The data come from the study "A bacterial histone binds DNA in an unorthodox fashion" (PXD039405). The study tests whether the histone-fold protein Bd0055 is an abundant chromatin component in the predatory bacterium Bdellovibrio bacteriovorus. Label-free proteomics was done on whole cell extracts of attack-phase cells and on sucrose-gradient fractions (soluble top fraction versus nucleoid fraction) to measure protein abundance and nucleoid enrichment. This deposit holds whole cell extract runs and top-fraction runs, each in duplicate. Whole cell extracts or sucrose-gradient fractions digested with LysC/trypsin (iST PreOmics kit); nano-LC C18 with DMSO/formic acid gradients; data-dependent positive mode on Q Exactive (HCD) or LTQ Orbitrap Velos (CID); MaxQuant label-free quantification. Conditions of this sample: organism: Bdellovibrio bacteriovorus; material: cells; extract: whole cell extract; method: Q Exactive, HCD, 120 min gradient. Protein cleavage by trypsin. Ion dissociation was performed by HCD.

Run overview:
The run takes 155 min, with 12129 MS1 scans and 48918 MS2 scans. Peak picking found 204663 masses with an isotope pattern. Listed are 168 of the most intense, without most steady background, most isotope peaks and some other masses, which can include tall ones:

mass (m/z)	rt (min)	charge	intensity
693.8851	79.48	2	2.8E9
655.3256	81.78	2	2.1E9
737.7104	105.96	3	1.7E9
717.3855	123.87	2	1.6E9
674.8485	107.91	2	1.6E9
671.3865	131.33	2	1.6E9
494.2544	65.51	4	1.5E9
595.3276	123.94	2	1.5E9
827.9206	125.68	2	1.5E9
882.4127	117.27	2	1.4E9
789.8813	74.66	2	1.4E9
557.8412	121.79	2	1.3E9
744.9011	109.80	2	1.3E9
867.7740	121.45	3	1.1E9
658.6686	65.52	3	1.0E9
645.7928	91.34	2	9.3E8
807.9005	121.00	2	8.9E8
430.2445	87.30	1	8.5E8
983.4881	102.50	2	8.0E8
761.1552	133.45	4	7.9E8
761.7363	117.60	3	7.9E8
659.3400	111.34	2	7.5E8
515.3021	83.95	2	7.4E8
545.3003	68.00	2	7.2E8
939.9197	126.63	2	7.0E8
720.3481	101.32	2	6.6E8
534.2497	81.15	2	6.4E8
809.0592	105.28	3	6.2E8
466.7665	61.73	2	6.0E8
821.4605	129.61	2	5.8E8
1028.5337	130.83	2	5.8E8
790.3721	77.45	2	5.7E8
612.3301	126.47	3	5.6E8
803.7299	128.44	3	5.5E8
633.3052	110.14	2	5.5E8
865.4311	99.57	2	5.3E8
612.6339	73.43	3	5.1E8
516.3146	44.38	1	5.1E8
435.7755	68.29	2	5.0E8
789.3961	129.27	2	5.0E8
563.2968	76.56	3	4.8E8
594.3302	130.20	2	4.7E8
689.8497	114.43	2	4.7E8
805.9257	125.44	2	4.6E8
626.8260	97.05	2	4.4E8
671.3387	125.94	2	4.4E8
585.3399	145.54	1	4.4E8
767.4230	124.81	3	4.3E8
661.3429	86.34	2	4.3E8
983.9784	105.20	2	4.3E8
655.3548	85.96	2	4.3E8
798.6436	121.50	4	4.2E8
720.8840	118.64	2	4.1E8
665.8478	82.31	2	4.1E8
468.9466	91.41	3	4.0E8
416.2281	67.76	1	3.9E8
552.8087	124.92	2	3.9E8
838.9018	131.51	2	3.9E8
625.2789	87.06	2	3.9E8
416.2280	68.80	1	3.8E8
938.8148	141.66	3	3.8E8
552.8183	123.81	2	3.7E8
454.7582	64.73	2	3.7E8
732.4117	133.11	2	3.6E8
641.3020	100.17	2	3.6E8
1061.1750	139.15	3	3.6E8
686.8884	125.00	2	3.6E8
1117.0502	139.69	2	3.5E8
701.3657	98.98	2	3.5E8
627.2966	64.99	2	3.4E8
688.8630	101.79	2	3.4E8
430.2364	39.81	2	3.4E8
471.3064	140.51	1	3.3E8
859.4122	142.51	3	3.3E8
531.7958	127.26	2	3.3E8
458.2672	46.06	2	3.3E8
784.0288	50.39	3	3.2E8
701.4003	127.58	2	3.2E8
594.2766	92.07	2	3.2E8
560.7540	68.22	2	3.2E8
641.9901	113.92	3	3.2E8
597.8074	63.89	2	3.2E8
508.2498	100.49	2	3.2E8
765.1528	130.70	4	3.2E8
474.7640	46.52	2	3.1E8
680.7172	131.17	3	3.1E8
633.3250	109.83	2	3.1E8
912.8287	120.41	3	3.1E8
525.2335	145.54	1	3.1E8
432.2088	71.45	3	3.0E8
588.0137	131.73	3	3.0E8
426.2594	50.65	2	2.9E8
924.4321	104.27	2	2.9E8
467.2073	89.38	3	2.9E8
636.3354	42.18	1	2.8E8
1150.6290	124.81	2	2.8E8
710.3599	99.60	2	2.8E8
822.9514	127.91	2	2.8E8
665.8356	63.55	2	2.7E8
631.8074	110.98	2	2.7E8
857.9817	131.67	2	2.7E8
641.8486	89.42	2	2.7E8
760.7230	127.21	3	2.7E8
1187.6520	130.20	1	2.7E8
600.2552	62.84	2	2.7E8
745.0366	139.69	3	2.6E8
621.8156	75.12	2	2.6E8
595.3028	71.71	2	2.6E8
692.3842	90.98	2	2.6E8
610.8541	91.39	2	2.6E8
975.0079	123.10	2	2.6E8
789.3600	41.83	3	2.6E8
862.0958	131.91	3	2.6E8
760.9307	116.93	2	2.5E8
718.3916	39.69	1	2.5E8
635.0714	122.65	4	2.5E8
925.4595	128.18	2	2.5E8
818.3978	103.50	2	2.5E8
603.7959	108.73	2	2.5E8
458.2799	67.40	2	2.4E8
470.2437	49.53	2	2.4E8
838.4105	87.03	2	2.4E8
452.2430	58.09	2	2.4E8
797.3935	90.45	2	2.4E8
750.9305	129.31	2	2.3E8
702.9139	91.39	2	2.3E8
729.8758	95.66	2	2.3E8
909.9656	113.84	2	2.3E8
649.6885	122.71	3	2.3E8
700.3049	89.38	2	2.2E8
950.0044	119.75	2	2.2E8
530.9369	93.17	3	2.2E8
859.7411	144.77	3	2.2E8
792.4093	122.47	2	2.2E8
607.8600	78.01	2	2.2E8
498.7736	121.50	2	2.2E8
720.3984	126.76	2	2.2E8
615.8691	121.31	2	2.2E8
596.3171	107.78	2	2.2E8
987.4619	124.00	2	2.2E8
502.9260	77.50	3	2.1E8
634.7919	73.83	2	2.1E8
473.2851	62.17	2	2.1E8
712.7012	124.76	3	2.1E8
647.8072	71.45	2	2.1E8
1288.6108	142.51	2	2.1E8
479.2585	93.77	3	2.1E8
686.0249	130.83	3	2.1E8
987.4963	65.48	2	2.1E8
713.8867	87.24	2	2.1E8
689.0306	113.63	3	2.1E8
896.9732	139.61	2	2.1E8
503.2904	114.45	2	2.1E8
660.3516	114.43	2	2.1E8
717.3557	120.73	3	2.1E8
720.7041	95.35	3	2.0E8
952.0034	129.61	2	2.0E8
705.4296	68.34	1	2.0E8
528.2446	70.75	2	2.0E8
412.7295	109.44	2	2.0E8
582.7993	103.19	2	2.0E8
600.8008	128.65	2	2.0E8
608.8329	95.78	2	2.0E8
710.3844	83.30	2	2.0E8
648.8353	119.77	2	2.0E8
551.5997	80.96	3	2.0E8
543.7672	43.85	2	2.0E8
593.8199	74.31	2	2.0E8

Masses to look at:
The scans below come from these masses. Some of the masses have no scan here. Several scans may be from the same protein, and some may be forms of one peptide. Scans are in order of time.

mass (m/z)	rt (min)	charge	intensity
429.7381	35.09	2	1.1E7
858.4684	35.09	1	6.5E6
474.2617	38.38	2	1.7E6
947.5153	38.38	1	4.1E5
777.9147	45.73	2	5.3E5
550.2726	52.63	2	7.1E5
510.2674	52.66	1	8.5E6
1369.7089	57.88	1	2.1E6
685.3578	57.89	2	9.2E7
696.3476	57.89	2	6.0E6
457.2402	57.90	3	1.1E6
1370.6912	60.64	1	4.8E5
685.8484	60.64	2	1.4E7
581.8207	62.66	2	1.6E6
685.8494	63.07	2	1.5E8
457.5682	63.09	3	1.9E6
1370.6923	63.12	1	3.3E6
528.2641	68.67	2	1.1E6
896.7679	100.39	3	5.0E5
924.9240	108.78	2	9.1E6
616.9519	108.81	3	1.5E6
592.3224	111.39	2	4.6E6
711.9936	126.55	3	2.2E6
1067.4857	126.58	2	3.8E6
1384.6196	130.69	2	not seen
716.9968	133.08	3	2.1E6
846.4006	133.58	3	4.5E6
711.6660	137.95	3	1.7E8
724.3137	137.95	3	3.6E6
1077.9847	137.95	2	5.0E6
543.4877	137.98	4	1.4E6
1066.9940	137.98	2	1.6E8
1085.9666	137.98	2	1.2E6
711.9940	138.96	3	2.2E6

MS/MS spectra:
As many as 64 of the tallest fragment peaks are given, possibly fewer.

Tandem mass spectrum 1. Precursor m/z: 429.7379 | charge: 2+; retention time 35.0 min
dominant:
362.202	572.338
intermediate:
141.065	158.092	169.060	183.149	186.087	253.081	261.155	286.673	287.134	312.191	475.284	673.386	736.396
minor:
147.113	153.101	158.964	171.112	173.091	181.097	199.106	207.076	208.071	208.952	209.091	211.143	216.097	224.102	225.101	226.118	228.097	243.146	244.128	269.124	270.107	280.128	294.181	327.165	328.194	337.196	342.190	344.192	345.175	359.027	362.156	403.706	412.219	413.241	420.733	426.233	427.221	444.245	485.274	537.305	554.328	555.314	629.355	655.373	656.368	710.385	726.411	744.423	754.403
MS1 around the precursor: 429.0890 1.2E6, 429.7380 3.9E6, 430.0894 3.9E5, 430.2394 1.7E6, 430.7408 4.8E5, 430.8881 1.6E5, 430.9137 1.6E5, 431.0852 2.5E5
Matched peaks:
y1	147.113
a2	158.092
b2-NH3	169.060
internal TP-CO	171.112
internal AT	173.091
internal TP-H2O	181.097
internal PI-CO	183.149
b2	186.087
internal TP	199.106
internal PI	211.143
internal TN	216.097
y2-H2O	243.146
y2-NH3	244.128
y2	261.155
b3-H2O	269.124
b3-NH3	270.107
y5^2	286.673
b3	287.134
internal TPI-H2O	294.181
internal TPI	312.191
y6-H2O^2	328.194
y6^2	337.196
y3-H2O	344.192
y3-NH3	345.175
y3	362.202
internal TPIT	413.241
p-H2O^2	420.733
internal PITN	426.233
y4	475.284
y5-H2O	554.328
y5-NH3	555.314
y5	572.338
y6-H2O	655.373
y6	673.386
y7-H2O	726.411
y7	744.423
Ranking:
- NATPITNK | 99%
Protein: Outer membrane porin F (ompF, P02931, Escherichia coli)

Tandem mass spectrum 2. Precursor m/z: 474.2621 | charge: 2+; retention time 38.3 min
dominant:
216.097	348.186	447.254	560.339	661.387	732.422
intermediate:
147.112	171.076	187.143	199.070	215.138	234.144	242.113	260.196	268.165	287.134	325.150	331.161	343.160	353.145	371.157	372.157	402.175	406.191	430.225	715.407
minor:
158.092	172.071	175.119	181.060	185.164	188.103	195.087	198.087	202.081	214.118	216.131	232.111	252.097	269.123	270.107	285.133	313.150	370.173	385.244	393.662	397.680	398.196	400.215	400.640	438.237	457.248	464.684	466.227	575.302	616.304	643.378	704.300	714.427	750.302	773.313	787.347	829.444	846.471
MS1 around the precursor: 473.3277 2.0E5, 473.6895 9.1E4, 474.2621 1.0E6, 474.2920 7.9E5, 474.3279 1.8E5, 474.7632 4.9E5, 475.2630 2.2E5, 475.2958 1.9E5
Matched peaks:
y1	147.112
internal TI-CO	187.143
a2	188.103
b2-H2O	198.087
b2-NH3	199.070
internal NS	202.081
internal VN	214.118
internal TI	215.138
b2	216.097
y2-H2O	216.131
y2	234.144
b3-H2O	269.123
b3-NH3	270.107
b3	287.134
y3-NH3	331.161
y3	348.186
b4-H2O	370.173
b4-NH3	371.157
internal ATIV	385.244
internal NATI	400.215
y4-NH3	430.225
y4	447.254
y5	560.339
y6-H2O	643.378
y6	661.387
y7	732.422
y8-NH3	829.444
y8	846.471
Ranking:
- TNATIVNSK | 99%
Protein: Cytochrome c domain-containing protein (Bd2529, Q6MK81)

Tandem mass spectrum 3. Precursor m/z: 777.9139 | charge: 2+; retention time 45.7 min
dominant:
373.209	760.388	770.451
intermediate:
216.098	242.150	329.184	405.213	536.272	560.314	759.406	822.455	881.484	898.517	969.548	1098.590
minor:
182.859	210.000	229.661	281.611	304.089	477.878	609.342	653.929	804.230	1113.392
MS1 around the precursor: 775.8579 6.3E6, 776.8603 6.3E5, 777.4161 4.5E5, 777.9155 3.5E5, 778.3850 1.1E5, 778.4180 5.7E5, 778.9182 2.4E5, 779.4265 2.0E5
Matched peaks:
b2	216.098
internal LQ	242.150
b3	329.184
y5	560.314
y7	770.451
y8-NH3	881.484
y8	898.517
y9	969.548
y10	1098.590
Ranking:
- TNLQEAQPLGNGK[Carbamidomethyl]K | 70%
- none of these | 30%
Protein: Outer membrane porin F (ompF, P02931, Escherichia coli), if the peptide is right

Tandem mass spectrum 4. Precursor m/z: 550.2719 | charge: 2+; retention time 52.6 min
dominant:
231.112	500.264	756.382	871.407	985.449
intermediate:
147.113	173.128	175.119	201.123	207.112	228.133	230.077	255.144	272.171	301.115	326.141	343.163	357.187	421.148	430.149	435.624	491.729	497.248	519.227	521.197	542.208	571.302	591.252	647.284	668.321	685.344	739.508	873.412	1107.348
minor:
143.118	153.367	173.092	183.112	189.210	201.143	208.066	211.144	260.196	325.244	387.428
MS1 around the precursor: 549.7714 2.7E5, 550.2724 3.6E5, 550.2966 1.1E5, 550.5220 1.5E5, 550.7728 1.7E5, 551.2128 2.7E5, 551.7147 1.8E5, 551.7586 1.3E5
Matched peaks:
y1	175.119
b2	228.133
internal ND	230.077
y2-NH3	255.144
y2	272.171
internal NDA	301.115
b3	343.163
y4	500.264
y5	571.302
y6-NH3	668.321
y6	685.344
y7	756.382
y8	871.407
y9	985.449
Ranking:
- INDANAPMPR isolated at M+1 | 99%
Protein: Cytochrome c domain-containing protein (Bd2529, Q6MK81)

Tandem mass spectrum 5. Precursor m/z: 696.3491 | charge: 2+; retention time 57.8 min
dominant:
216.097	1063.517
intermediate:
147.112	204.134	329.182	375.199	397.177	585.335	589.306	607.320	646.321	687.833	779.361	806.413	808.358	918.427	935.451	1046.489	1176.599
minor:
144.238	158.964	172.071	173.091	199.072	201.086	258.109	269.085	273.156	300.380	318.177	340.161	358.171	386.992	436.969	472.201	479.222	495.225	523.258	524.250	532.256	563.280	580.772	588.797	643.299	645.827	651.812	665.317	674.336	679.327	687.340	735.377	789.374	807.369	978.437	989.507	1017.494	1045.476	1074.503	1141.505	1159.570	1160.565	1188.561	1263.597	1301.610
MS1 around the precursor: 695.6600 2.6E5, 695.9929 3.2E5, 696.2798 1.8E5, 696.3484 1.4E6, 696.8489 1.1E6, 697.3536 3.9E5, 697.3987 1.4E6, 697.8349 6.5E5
Matched peaks: none
Ranking: no reliable match

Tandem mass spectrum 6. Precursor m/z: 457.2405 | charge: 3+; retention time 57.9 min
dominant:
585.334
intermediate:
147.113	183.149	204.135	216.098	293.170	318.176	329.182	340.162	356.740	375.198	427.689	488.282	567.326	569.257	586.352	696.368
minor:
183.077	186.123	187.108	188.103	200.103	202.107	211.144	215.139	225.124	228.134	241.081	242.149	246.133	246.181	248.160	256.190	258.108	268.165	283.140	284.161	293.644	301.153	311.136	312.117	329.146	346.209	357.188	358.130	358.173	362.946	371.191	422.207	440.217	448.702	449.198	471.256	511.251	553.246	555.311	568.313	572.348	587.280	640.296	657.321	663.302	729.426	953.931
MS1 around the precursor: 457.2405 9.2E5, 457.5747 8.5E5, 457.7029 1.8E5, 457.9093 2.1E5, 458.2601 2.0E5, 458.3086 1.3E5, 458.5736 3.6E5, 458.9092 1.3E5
Matched peaks:
y1	147.113
internal PL-CO	183.149
y2-H2O	186.123
y2-NH3	187.108
y4^2	188.103
internal AQ	200.103
y2	204.135
internal PL	211.144
b2	216.098
internal NL	228.134
internal LQ	242.149
internal QE	258.108
internal PLG	268.165
y6^2	293.170
y3-NH3	301.153
internal QEA-H2O	311.136
y3	318.176
internal QEA	329.146
b3	329.182
y4-H2O	357.188
y4-NH3	358.173
internal LQE	371.191
y4	375.198
b4-NH3	440.217
y5-NH3	471.256
y5	488.282
y6-NH3	568.313
b5-NH3	569.257
y6	585.334
b6-NH3	640.296
b6	657.321
y7-NH3	696.368
Ranking:
- TNLQEAQPLGNGK | 99%
Protein: Outer membrane porin F (ompF, P02931, Escherichia coli)

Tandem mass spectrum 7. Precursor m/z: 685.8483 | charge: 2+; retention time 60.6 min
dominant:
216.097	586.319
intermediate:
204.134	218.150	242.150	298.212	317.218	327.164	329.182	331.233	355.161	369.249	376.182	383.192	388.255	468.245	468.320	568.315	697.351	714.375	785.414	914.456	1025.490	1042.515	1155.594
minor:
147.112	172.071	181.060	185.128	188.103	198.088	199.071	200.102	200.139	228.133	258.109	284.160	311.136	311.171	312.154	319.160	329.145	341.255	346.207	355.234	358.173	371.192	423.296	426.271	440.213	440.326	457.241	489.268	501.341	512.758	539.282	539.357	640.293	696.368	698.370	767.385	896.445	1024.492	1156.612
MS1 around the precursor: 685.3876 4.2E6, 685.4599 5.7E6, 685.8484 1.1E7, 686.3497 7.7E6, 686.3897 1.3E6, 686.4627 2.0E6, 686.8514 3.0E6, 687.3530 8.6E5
Relative to scan 6, the neutral mass is about 0.98 Da heavier. The peaks in common include scan 6's b2, b3, y1 and y2. Moved by the same mass: that scan's y3 to 319.160, y4 to 376.182, y5 to 489.268, y6 to 586.319.
Matched peaks:
y1	147.112
a2	188.103
b2-H2O	198.088
b2-NH3	199.071
internal AQ	200.102
internal NL-CO	200.139
y2	204.134
b2	216.097
internal NL	228.133
internal LQ	242.150
internal QE	258.109
internal QEA-H2O	311.136
b3-H2O	311.171
b3-NH3	312.154
y3	319.160
internal QEA	329.145
b3	329.182
y4-H2O	358.173
internal LQE	371.192
y4	376.182
internal PLGN[Deamidated]	383.192
b4-NH3	440.213
b4	457.241
y5	489.268
y10-H2O^2	512.758
y6	586.319
b6-NH3	640.293
y7-NH3	697.351
y7	714.375
y8	785.414
y9-H2O	896.445
y9	914.456
y10-NH3	1025.490
y10	1042.515
y11	1155.594
Ranking:
- TNLQEAQPLGN[Deamidated]GK | 99%
Protein: Outer membrane porin F (ompF, P02931, Escherichia coli)

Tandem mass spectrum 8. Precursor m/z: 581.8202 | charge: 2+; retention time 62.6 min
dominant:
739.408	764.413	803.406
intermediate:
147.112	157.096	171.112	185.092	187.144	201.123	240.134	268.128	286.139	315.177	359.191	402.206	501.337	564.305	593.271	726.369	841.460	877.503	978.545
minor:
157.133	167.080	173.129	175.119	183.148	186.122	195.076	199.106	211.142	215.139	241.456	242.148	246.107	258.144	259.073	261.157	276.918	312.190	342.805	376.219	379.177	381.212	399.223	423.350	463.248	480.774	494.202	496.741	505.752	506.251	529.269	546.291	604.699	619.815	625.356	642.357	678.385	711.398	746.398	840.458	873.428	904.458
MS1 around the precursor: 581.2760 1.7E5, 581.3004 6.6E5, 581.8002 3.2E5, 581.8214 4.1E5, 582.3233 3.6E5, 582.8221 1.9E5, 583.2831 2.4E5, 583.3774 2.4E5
Matched peaks:
y1	147.112
a2	157.096
b2-H2O	167.080
internal PT-CO	171.112
b2	185.092
internal TI-CO	187.144
internal PT	199.106
y2-NH3	201.123
internal TI	215.139
internal TSG	246.107
a3	258.144
b3-H2O	268.128
b3	286.139
internal PTI	312.190
y4-NH3	359.191
y4	376.219
b4-H2O	381.212
b4	399.223
y5	463.248
y10-H2O^2	480.774
y6-H2O	546.291
y8-H2O	746.398
y8	764.413
y9	877.503
y10	978.545
Ranking:
- SPTISITSGTAK | 99%
Protein: Cytochrome c domain-containing protein (Bd2529, Q6MK81)
Apparently also in the isolation window: GTVTPIVDM[Oxidation]GR, charge 2, m/z 581.30; its peaks: y1 175.119, y3 379.177, y4 494.202, y5 593.271, y7 803.406, y8 904.458

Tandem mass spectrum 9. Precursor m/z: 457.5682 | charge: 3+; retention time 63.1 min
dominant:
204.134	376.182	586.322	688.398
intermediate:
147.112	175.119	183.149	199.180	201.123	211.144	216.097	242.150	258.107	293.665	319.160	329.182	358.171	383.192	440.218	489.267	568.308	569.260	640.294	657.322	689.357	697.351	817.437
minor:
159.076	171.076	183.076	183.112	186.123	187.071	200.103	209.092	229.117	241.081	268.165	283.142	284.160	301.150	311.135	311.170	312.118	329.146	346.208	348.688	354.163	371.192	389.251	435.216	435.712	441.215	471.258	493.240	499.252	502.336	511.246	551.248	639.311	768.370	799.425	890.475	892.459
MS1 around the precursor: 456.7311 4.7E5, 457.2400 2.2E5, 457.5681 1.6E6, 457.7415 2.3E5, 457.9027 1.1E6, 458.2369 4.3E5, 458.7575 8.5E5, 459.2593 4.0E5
The same neutral mass as scan 7, in a different charge state, but 2 min later. The peaks in common include scan 7's b2, b3, y1, y2, y3, y4, y5 and y6.
Matched peaks:
y1	147.112
internal PL-CO	183.149
y2-H2O	186.123
internal AQ	200.103
y2	204.134
internal PL	211.144
b2	216.097
internal LQ	242.150
internal QE	258.107
internal PLG	268.165
y6^2	293.665
y3-H2O	301.150
internal QEA-H2O	311.135
b3-H2O	311.170
y3	319.160
internal QEA	329.146
b3	329.182
y4-H2O	358.171
internal LQE	371.192
y4	376.182
internal PLGN[Deamidated]	383.192
b4-NH3	440.218
y5	489.267
b5-NH3	569.260
y6	586.322
b6-H2O	639.311
b6-NH3	640.294
b6	657.322
y7-NH3	697.351
Ranking:
- TNLQEAQPLGN[Deamidated]GK | 99%
Protein: Outer membrane porin F (ompF, P02931, Escherichia coli)

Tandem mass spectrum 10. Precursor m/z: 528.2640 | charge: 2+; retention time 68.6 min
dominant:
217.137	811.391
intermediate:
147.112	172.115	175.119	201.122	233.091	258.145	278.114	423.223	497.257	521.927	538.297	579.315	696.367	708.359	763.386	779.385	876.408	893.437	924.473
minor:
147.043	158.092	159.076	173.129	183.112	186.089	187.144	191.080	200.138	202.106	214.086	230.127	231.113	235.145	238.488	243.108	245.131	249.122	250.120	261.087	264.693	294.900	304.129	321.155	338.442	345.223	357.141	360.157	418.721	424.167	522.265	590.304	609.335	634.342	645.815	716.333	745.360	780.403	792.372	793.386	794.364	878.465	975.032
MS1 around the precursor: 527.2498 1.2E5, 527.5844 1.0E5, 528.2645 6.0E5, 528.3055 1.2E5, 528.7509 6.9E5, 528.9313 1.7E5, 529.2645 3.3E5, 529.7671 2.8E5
Matched peaks:
y1-NH3	158.092
internal SA	159.076
internal TV-CO	173.129
y1	175.119
internal TV-H2O	183.112
internal TV	201.122
a2	217.137
b2	245.131
y2-NH3	321.155
b3	360.157
y4	538.297
y5	609.335
y6	696.367
y7-H2O	793.386
y7-NH3	794.364
y7	811.391
y8	924.473
Ranking:
- MLDSATVYR | 99%
Protein: Cytochrome c domain-containing protein (Bd2529, Q6MK81)
Apparently also in the isolation window: YNAEGVFEK, charge 2, m/z 528.75; its peaks: y1 147.112, b2 278.114, y3 423.223, y5 579.315, y6 708.359, y8 893.437

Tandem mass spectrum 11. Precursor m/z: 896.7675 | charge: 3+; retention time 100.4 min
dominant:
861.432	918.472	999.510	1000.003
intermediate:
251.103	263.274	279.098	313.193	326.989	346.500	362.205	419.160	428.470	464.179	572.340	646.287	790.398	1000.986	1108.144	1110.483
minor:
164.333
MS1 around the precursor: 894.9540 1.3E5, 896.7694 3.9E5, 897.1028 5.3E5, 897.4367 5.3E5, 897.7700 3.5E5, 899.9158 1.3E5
Matched peaks:
a2	251.103
b2	279.098
y3	362.205
b4	464.179
y5	572.340
y14^2	790.398
y16^2	861.432
y18^2	999.510
y18^2 M+1	1000.003
Ranking:
- YDANNIYLAANYGETRN[Deamidated]ATPITNK | 45%
- YDANNIYLAAN[Deamidated]YGETRNATPITNK | 40%
- none of these | 15%
The doubt is over which residue is modified.
Protein: Outer membrane porin F (ompF, P02931, Escherichia coli)

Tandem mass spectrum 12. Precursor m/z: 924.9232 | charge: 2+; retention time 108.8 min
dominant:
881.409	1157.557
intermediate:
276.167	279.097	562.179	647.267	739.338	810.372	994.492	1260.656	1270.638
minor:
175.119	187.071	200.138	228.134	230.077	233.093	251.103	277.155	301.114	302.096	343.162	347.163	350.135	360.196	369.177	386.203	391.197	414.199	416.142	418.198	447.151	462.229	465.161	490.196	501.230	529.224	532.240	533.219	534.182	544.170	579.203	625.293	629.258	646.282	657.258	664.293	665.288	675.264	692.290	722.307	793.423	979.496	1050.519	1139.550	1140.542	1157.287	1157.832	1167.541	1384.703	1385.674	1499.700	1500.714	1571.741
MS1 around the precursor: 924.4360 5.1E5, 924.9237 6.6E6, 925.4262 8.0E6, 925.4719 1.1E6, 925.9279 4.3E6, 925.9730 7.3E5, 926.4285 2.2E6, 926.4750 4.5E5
Matched peaks:
y1	175.119
internal DA	187.071
internal NI-CO	200.138
internal NI	228.134
internal N[Deamidated]N	230.077
a2	251.103
y2	276.167
internal IY	277.155
b2	279.097
internal AN[Deamidated]N	301.114
internal DAN[Deamidated]	302.096
internal N[Deamidated]NI	343.162
b3	350.135
internal NIY	391.197
internal AN[Deamidated]NI	414.199
internal DAN[Deamidated]N	416.142
b4-H2O	447.151
y4	462.229
b4	465.161
b5-NH3	562.179
b5	579.203
y5	625.293
a6	664.293
b6-NH3	675.264
b6	692.290
y6-NH3	722.307
y6	739.338
y7	810.372
y8	881.409
y9	994.492
y10-H2O	1139.550
y10-NH3	1140.542
y10	1157.557
y11	1270.638
y13	1499.700
y13 M+1	1500.714
Ranking:
- YDAN[Deamidated]NIYLAANYGETR | 95%
Protein: Outer membrane porin F (ompF, P02931, Escherichia coli)

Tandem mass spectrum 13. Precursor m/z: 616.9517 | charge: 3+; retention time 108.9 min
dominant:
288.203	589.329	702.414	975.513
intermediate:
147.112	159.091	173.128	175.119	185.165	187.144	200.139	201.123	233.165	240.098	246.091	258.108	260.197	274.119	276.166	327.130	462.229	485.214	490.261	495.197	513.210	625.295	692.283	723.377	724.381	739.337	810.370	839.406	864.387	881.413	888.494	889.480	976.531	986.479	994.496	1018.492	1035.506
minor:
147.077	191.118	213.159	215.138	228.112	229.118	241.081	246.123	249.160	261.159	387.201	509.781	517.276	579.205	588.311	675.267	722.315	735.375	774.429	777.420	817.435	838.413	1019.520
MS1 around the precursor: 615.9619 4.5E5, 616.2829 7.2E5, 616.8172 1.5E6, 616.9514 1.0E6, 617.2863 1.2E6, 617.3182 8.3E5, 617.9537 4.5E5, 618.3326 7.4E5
The same neutral mass as scan 12, in a different charge state and at about the same time. The peaks in common include that scan's y1, y2, y4, y5, y6, y7, y8 and y9.
Matched peaks:
y1	175.119
y2	276.166
y3-H2O	387.201
y4	462.229
b5	579.205
y5	625.295
b6-NH3	675.267
b6	692.283
y6-NH3	722.315
y6	739.337
y7	810.370
y8-NH3	864.387
y8	881.413
y9	994.496
Ranking:
- YDAN[Deamidated]NIYLAANYGETR | 60%
- YDANN[Deamidated]IYLAANYGETR | 30%
The doubt is over which residue is modified.
Protein: Outer membrane porin F (ompF, P02931, Escherichia coli)

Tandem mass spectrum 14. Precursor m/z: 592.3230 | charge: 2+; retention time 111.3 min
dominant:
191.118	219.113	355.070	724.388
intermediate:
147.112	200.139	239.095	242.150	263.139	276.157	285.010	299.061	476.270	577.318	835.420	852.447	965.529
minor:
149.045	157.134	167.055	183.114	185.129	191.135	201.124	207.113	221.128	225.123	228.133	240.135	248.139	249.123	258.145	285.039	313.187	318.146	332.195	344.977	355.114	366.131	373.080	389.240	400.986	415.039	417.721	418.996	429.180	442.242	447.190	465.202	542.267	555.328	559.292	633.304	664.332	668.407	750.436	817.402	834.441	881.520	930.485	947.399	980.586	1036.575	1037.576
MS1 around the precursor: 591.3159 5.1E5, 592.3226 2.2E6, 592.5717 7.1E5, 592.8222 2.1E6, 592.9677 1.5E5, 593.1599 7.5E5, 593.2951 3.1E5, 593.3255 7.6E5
Matched peaks:
y1	147.112
internal AL-CO	157.134
internal SI-H2O	183.114
internal AL	185.129
a2	191.118
internal SI	201.124
b2	219.113
internal FT-CO	221.128
internal LQ	242.150
internal FT	249.123
y2-H2O	258.145
y2	276.157
internal ALQ	313.187
b3	332.195
y3	389.240
y7-H2O^2	417.721
b4-H2O	442.242
y4	476.270
y5	577.318
y6	724.388
y7-H2O	834.441
y7-NH3	835.420
y7	852.447
y8	965.529
y9	1036.575
y9 M+1	1037.576
Ranking:
- FALQFTSIEK | 99%
Protein: Cytochrome c domain-containing protein (Bd2529, Q6MK81)

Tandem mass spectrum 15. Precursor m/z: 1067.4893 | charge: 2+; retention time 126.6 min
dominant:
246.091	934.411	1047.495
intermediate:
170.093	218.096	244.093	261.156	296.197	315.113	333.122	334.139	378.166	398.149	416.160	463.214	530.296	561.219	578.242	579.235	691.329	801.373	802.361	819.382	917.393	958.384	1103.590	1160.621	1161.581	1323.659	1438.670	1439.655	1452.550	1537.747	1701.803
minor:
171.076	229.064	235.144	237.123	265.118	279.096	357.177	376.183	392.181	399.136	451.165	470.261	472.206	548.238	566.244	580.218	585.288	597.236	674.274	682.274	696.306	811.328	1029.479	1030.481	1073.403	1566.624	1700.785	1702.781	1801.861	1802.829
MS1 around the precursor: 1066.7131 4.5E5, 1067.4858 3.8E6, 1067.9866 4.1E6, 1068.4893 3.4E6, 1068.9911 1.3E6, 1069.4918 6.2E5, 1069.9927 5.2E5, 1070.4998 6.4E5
Matched peaks:
a2	218.096
b2-NH3	229.064
internal TY-CO	237.123
internal N[Deamidated]Q	244.093
b2	246.091
y2	261.156
internal TY	265.118
internal DY	279.096
b3-H2O	315.113
b3	333.122
internal IN[Deamidated]Q	357.177
y3	376.183
internal YVD	378.166
internal DYI	392.181
b4-H2O	416.160
y4	463.214
internal IIN[Deamidated]Q	470.261
internal N[Deamidated]QID	472.206
y5-NH3	561.219
y5	578.242
b5	597.236
y6	691.329
b6	696.306
y7-H2O	801.373
y7-NH3	802.361
b7	811.328
y7	819.382
y8-NH3	917.393
y8	934.411
y9-H2O	1029.479
y9-NH3	1030.481
y9	1047.495
y11	1323.659
y12	1438.670
y13	1537.747
y14	1700.785
y15	1801.861
Ranking:
- NMSTYVDYIIN[Deamidated]QIDSDNK | 99%
Protein: Outer membrane porin F (ompF, P02931, Escherichia coli)

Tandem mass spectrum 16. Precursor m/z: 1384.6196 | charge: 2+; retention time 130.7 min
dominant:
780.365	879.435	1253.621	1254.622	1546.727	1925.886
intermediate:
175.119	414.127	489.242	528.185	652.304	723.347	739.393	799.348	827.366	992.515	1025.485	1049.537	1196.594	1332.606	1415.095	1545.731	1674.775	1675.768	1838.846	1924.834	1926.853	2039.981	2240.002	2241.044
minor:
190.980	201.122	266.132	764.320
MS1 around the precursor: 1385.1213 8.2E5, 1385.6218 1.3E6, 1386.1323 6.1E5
Matched peaks:
y1	175.119
internal SI	201.122
b5-NH3	414.127
y5	489.242
y6	652.304
y7	723.347
y8	780.365
y9	879.435
y10	992.515
y11	1049.537
y12	1196.594
y13	1253.621
y13 M+1	1254.622
y27-NH3^2	1332.606
y15	1545.731
y15 M+1	1546.727
y16	1674.775
y16 M+1	1675.768
Ranking:
- SNGDGVGGSISYEYEGFGIVGAYGAADR | 90%
Protein: Outer membrane porin F (ompF, P02931, Escherichia coli)

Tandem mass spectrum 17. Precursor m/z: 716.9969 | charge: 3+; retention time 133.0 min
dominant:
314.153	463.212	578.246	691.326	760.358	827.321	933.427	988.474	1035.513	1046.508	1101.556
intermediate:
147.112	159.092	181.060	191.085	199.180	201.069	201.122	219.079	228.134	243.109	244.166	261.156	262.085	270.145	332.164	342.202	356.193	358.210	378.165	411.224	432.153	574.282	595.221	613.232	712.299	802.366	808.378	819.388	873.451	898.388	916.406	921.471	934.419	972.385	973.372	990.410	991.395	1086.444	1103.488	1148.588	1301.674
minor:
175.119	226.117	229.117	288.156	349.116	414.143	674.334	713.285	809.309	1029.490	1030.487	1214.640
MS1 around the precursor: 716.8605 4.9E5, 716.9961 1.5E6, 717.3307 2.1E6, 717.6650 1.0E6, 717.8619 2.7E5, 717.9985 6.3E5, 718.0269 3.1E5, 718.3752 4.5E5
Compared with scan 15, the neutral mass is about 15.00 Da heavier. Shared peaks include that scan's y2, y4, y5, y6 and y7.
Matched peaks:
y1	147.112
internal ID-CO	201.122
internal IN	228.134
internal ID	229.117
internal NQ	243.109
y2	261.156
b2	262.085
b3	349.116
internal INQ	356.193
internal YVD	378.165
b4-H2O	432.153
y4	463.212
y5	578.246
b5-H2O	595.221
b5	613.232
y6	691.326
b6	712.299
y13-NH3^2	760.358
y7-NH3	802.366
b7-H2O	809.309
y7	819.388
b7	827.321
y8-NH3	916.406
y8	933.427
b8-H2O	972.385
b8-NH3	973.372
y9-NH3	1029.490
y9-NH3 M+1	1030.487
y9	1046.508
b9-NH3	1086.444
b9	1103.488
Ranking:
- NM[Oxidation]STYVDYIINQIDSDNK | 99%
Protein: Outer membrane porin F (ompF, P02931, Escherichia coli)

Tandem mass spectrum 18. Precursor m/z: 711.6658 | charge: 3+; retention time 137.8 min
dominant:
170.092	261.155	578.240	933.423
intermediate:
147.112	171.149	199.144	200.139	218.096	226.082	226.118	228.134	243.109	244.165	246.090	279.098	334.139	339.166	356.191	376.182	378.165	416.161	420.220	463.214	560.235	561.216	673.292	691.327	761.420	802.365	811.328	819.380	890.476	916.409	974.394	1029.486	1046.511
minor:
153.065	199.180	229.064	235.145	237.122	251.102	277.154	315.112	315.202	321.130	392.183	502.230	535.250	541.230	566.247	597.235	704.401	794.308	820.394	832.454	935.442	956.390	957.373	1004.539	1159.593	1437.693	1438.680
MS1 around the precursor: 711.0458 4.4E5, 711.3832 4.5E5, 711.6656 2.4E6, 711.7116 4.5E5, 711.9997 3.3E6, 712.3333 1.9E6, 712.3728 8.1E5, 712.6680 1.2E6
Relative to scan 15, this peptide measures about 0.99 Da lighter. Shared peaks include that scan's b5, b7, y2, y3, y4, y5, y6 and y7. Shifted by that mass: that scan's y8 to 933.423, y9 to 1046.511, y12 to 1437.693.
Matched peaks:
y1	147.112
a2	218.096
b2-NH3	229.064
internal NQ	243.109
b2	246.090
internal DY-CO	251.102
y2	261.155
internal YI	277.154
internal DY	279.098
b3-H2O	315.112
internal INQ	356.191
y3	376.182
internal YVD	378.165
internal DYI	392.183
b4-H2O	416.161
y4	463.214
internal YVDY	541.230
y5-H2O	560.235
y5-NH3	561.216
y5	578.240
b5	597.235
y6	691.327
b7-NH3	794.308
y7-NH3	802.365
b7	811.328
y7	819.380
y8	933.423
y16-H2O^2	935.442
b8-H2O	956.390
b8-NH3	957.373
b8	974.394
y9-NH3	1029.486
y9	1046.511
y10	1159.593
y12	1437.693
Ranking:
- NMSTYVDYIINQIDSDNK | 99%
Protein: Outer membrane porin F (ompF, P02931, Escherichia coli)
Apparently also in the isolation window: NIEEGGSLTIIATALIDTGSR, charge 3, m/z 711.05; its peaks: b2 228.134, y4 420.220, y5 535.250, y8 832.454, y10 1004.539

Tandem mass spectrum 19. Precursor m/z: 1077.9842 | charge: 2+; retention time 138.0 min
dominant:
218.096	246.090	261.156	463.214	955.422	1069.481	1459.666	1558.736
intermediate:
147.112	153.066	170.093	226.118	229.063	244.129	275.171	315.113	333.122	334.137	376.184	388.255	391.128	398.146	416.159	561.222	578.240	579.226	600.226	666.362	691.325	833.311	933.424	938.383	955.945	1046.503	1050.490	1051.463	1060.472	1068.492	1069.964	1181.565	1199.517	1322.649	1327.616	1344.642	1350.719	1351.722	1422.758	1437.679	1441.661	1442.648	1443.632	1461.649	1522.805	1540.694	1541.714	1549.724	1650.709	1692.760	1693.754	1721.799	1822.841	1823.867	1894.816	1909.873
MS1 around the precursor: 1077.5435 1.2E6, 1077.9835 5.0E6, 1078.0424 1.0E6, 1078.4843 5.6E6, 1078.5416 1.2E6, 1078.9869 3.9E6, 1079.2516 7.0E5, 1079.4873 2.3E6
Matched peaks: none
Ranking: no peptide assigned

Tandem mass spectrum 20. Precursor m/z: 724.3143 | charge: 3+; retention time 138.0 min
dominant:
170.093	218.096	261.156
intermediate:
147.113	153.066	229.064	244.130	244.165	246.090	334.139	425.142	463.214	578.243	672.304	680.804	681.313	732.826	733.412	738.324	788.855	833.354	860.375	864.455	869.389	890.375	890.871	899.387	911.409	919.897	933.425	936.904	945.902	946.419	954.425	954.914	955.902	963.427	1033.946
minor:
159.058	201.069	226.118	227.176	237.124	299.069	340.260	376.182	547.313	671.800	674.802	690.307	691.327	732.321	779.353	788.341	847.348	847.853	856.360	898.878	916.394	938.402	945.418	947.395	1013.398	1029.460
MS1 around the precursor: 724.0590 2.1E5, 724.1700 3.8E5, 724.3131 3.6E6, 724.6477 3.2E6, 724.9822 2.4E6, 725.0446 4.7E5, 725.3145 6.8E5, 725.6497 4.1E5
Relative to scan 18, this peptide measures about 37.95 Da heavier. The peaks in common include scan 18's b2, y1, y2, y3, y4, y5, y6 and y8.
Matched peaks:
y1	147.113
a2	218.096
internal II	227.176
b2-NH3	229.064
y2-NH3	244.130
b2	246.090
y2	261.156
y3	376.182
y4	463.214
y5	578.243
y6	691.327
y12^2	738.324
y14-H2O^2	860.375
y14^2	869.389
y8-NH3	916.394
y8	933.425
y16-H2O^2	954.425
y16-NH3^2	954.914
y16^2	963.427
Ranking:
- NMSTYVDYIINQIDSDNK plus a calcium ion in place of two protons (+37.947 Da), site not determined | 90%
Protein: Outer membrane porin F (ompF, P02931, Escherichia coli)

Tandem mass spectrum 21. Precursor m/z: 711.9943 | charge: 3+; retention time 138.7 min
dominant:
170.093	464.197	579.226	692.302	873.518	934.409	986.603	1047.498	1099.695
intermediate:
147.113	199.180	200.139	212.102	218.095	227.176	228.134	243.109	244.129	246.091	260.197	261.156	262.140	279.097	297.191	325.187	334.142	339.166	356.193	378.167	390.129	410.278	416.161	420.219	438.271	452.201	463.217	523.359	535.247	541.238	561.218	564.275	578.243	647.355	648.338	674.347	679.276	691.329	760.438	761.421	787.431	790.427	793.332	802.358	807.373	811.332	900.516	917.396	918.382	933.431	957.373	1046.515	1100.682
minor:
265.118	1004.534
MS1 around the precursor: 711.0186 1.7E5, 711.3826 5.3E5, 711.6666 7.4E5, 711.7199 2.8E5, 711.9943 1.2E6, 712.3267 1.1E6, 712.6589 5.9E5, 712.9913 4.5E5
The same neutral mass as scan 15, at another charge, but 12 min later. A modification may sit on another residue here, which would move the fragments between the two sites. Shared peaks include that scan's b2, b7, y8 and y9.
Matched peaks:
y1	147.113
internal II-CO	199.180
internal IN-CO	200.139
a2	218.095
internal II	227.176
internal IN	228.134
internal NQ	243.109
y2-H2O	244.129
b2	246.091
y2	262.140
internal TY	265.118
internal DY	279.097
internal INQ	356.193
internal YVD	378.167
b4-H2O	416.161
y4	464.197
y5-H2O	561.218
y5	579.226
b6-NH3	679.276
y6	692.302
b7-H2O	793.332
y7-H2O	802.358
b7	811.332
y8-NH3	917.396
y8	934.409
b8-NH3	957.373
y9	1047.498
Ranking:
- NMSTYVDYIINQIDSDN[Deamidated]K | 65%
- NMSTYVDYIIN[Deamidated]QIDSDNK | 25%
The doubt is over which residue is modified.
Protein: Outer membrane porin F (ompF, P02931, Escherichia coli)

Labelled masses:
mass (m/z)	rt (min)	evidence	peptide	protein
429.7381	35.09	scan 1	NATPITNK	ompF
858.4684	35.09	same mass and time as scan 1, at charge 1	NATPITNK	ompF
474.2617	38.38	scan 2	TNATIVNSK	Cytochrome c domain-containing protein (Q6MK81)
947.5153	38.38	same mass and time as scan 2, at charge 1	TNATIVNSK	Cytochrome c domain-containing protein (Q6MK81)
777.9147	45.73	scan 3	TNLQEAQPLGNGK[Carbamidomethyl]K (uncertain)	ompF, if the peptide is right
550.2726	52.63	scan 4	INDANAPMPR isolated at M+1	Cytochrome c domain-containing protein (Q6MK81)
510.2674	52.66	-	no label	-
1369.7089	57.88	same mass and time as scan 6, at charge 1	TNLQEAQPLGNGK	ompF
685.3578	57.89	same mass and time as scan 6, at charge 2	TNLQEAQPLGNGK	ompF
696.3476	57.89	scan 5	no label	-
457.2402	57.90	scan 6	TNLQEAQPLGNGK	ompF
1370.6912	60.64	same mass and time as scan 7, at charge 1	TNLQEAQPLGN[Deamidated]GK	ompF
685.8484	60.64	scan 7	TNLQEAQPLGN[Deamidated]GK	ompF
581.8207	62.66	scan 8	SPTISITSGTAK	Cytochrome c domain-containing protein (Q6MK81)
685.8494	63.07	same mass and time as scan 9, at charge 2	TNLQEAQPLGN[Deamidated]GK	ompF
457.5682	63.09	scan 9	TNLQEAQPLGN[Deamidated]GK	ompF
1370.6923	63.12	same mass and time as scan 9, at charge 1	TNLQEAQPLGN[Deamidated]GK	ompF
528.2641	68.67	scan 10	MLDSATVYR	Cytochrome c domain-containing protein (Q6MK81)
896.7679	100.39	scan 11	YDANNIYLAANYGETRN[Deamidated]ATPITNK (site uncertain)	ompF
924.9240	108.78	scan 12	YDAN[Deamidated]NIYLAANYGETR	ompF
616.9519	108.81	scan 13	YDAN[Deamidated]NIYLAANYGETR (site uncertain)	ompF
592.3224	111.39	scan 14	FALQFTSIEK	Cytochrome c domain-containing protein (Q6MK81)
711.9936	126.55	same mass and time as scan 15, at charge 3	NMSTYVDYIIN[Deamidated]QIDSDNK	ompF
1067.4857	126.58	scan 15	NMSTYVDYIIN[Deamidated]QIDSDNK	ompF
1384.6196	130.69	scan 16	SNGDGVGGSISYEYEGFGIVGAYGAADR	ompF
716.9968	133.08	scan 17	NM[Oxidation]STYVDYIINQIDSDNK	ompF
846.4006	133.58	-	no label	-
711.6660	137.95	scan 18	NMSTYVDYIINQIDSDNK	ompF
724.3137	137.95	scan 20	NMSTYVDYIINQIDSDNK plus a calcium ion in place of two protons (+37.947 Da), site not determined	ompF
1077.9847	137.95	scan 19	no label	-
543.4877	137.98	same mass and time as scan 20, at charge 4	NMSTYVDYIINQIDSDNK and a calcium ion in place of two protons (+37.947 Da), position not fixed by the fragments	ompF
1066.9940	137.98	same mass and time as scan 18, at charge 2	NMSTYVDYIINQIDSDNK	ompF
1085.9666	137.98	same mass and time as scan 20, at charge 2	NMSTYVDYIINQIDSDNK with a calcium ion in place of two protons (+37.947 Da) (unlocalised)	ompF
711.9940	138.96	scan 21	NMSTYVDYIINQIDSDN[Deamidated]K (site uncertain)	ompF

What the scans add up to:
- Scans 1, 6, 7, 9, 11, 12, 13, 15, 16, 17, 18, 20 and 21: 6 peptides of Outer membrane porin F (ompF, P02931, Escherichia coli). These scans cover residues 191-231, 242-265 and 328-345 of its 362 residues. Scan 3 may belong here too.
- Scans 2, 4, 8, 10 and 14: 5 peptides of Cytochrome c domain-containing protein (Bd2529, Q6MK81). These scans cover residues 179-187, 237-248, 262-270, 304-313 and 388-397 of its 419 residues.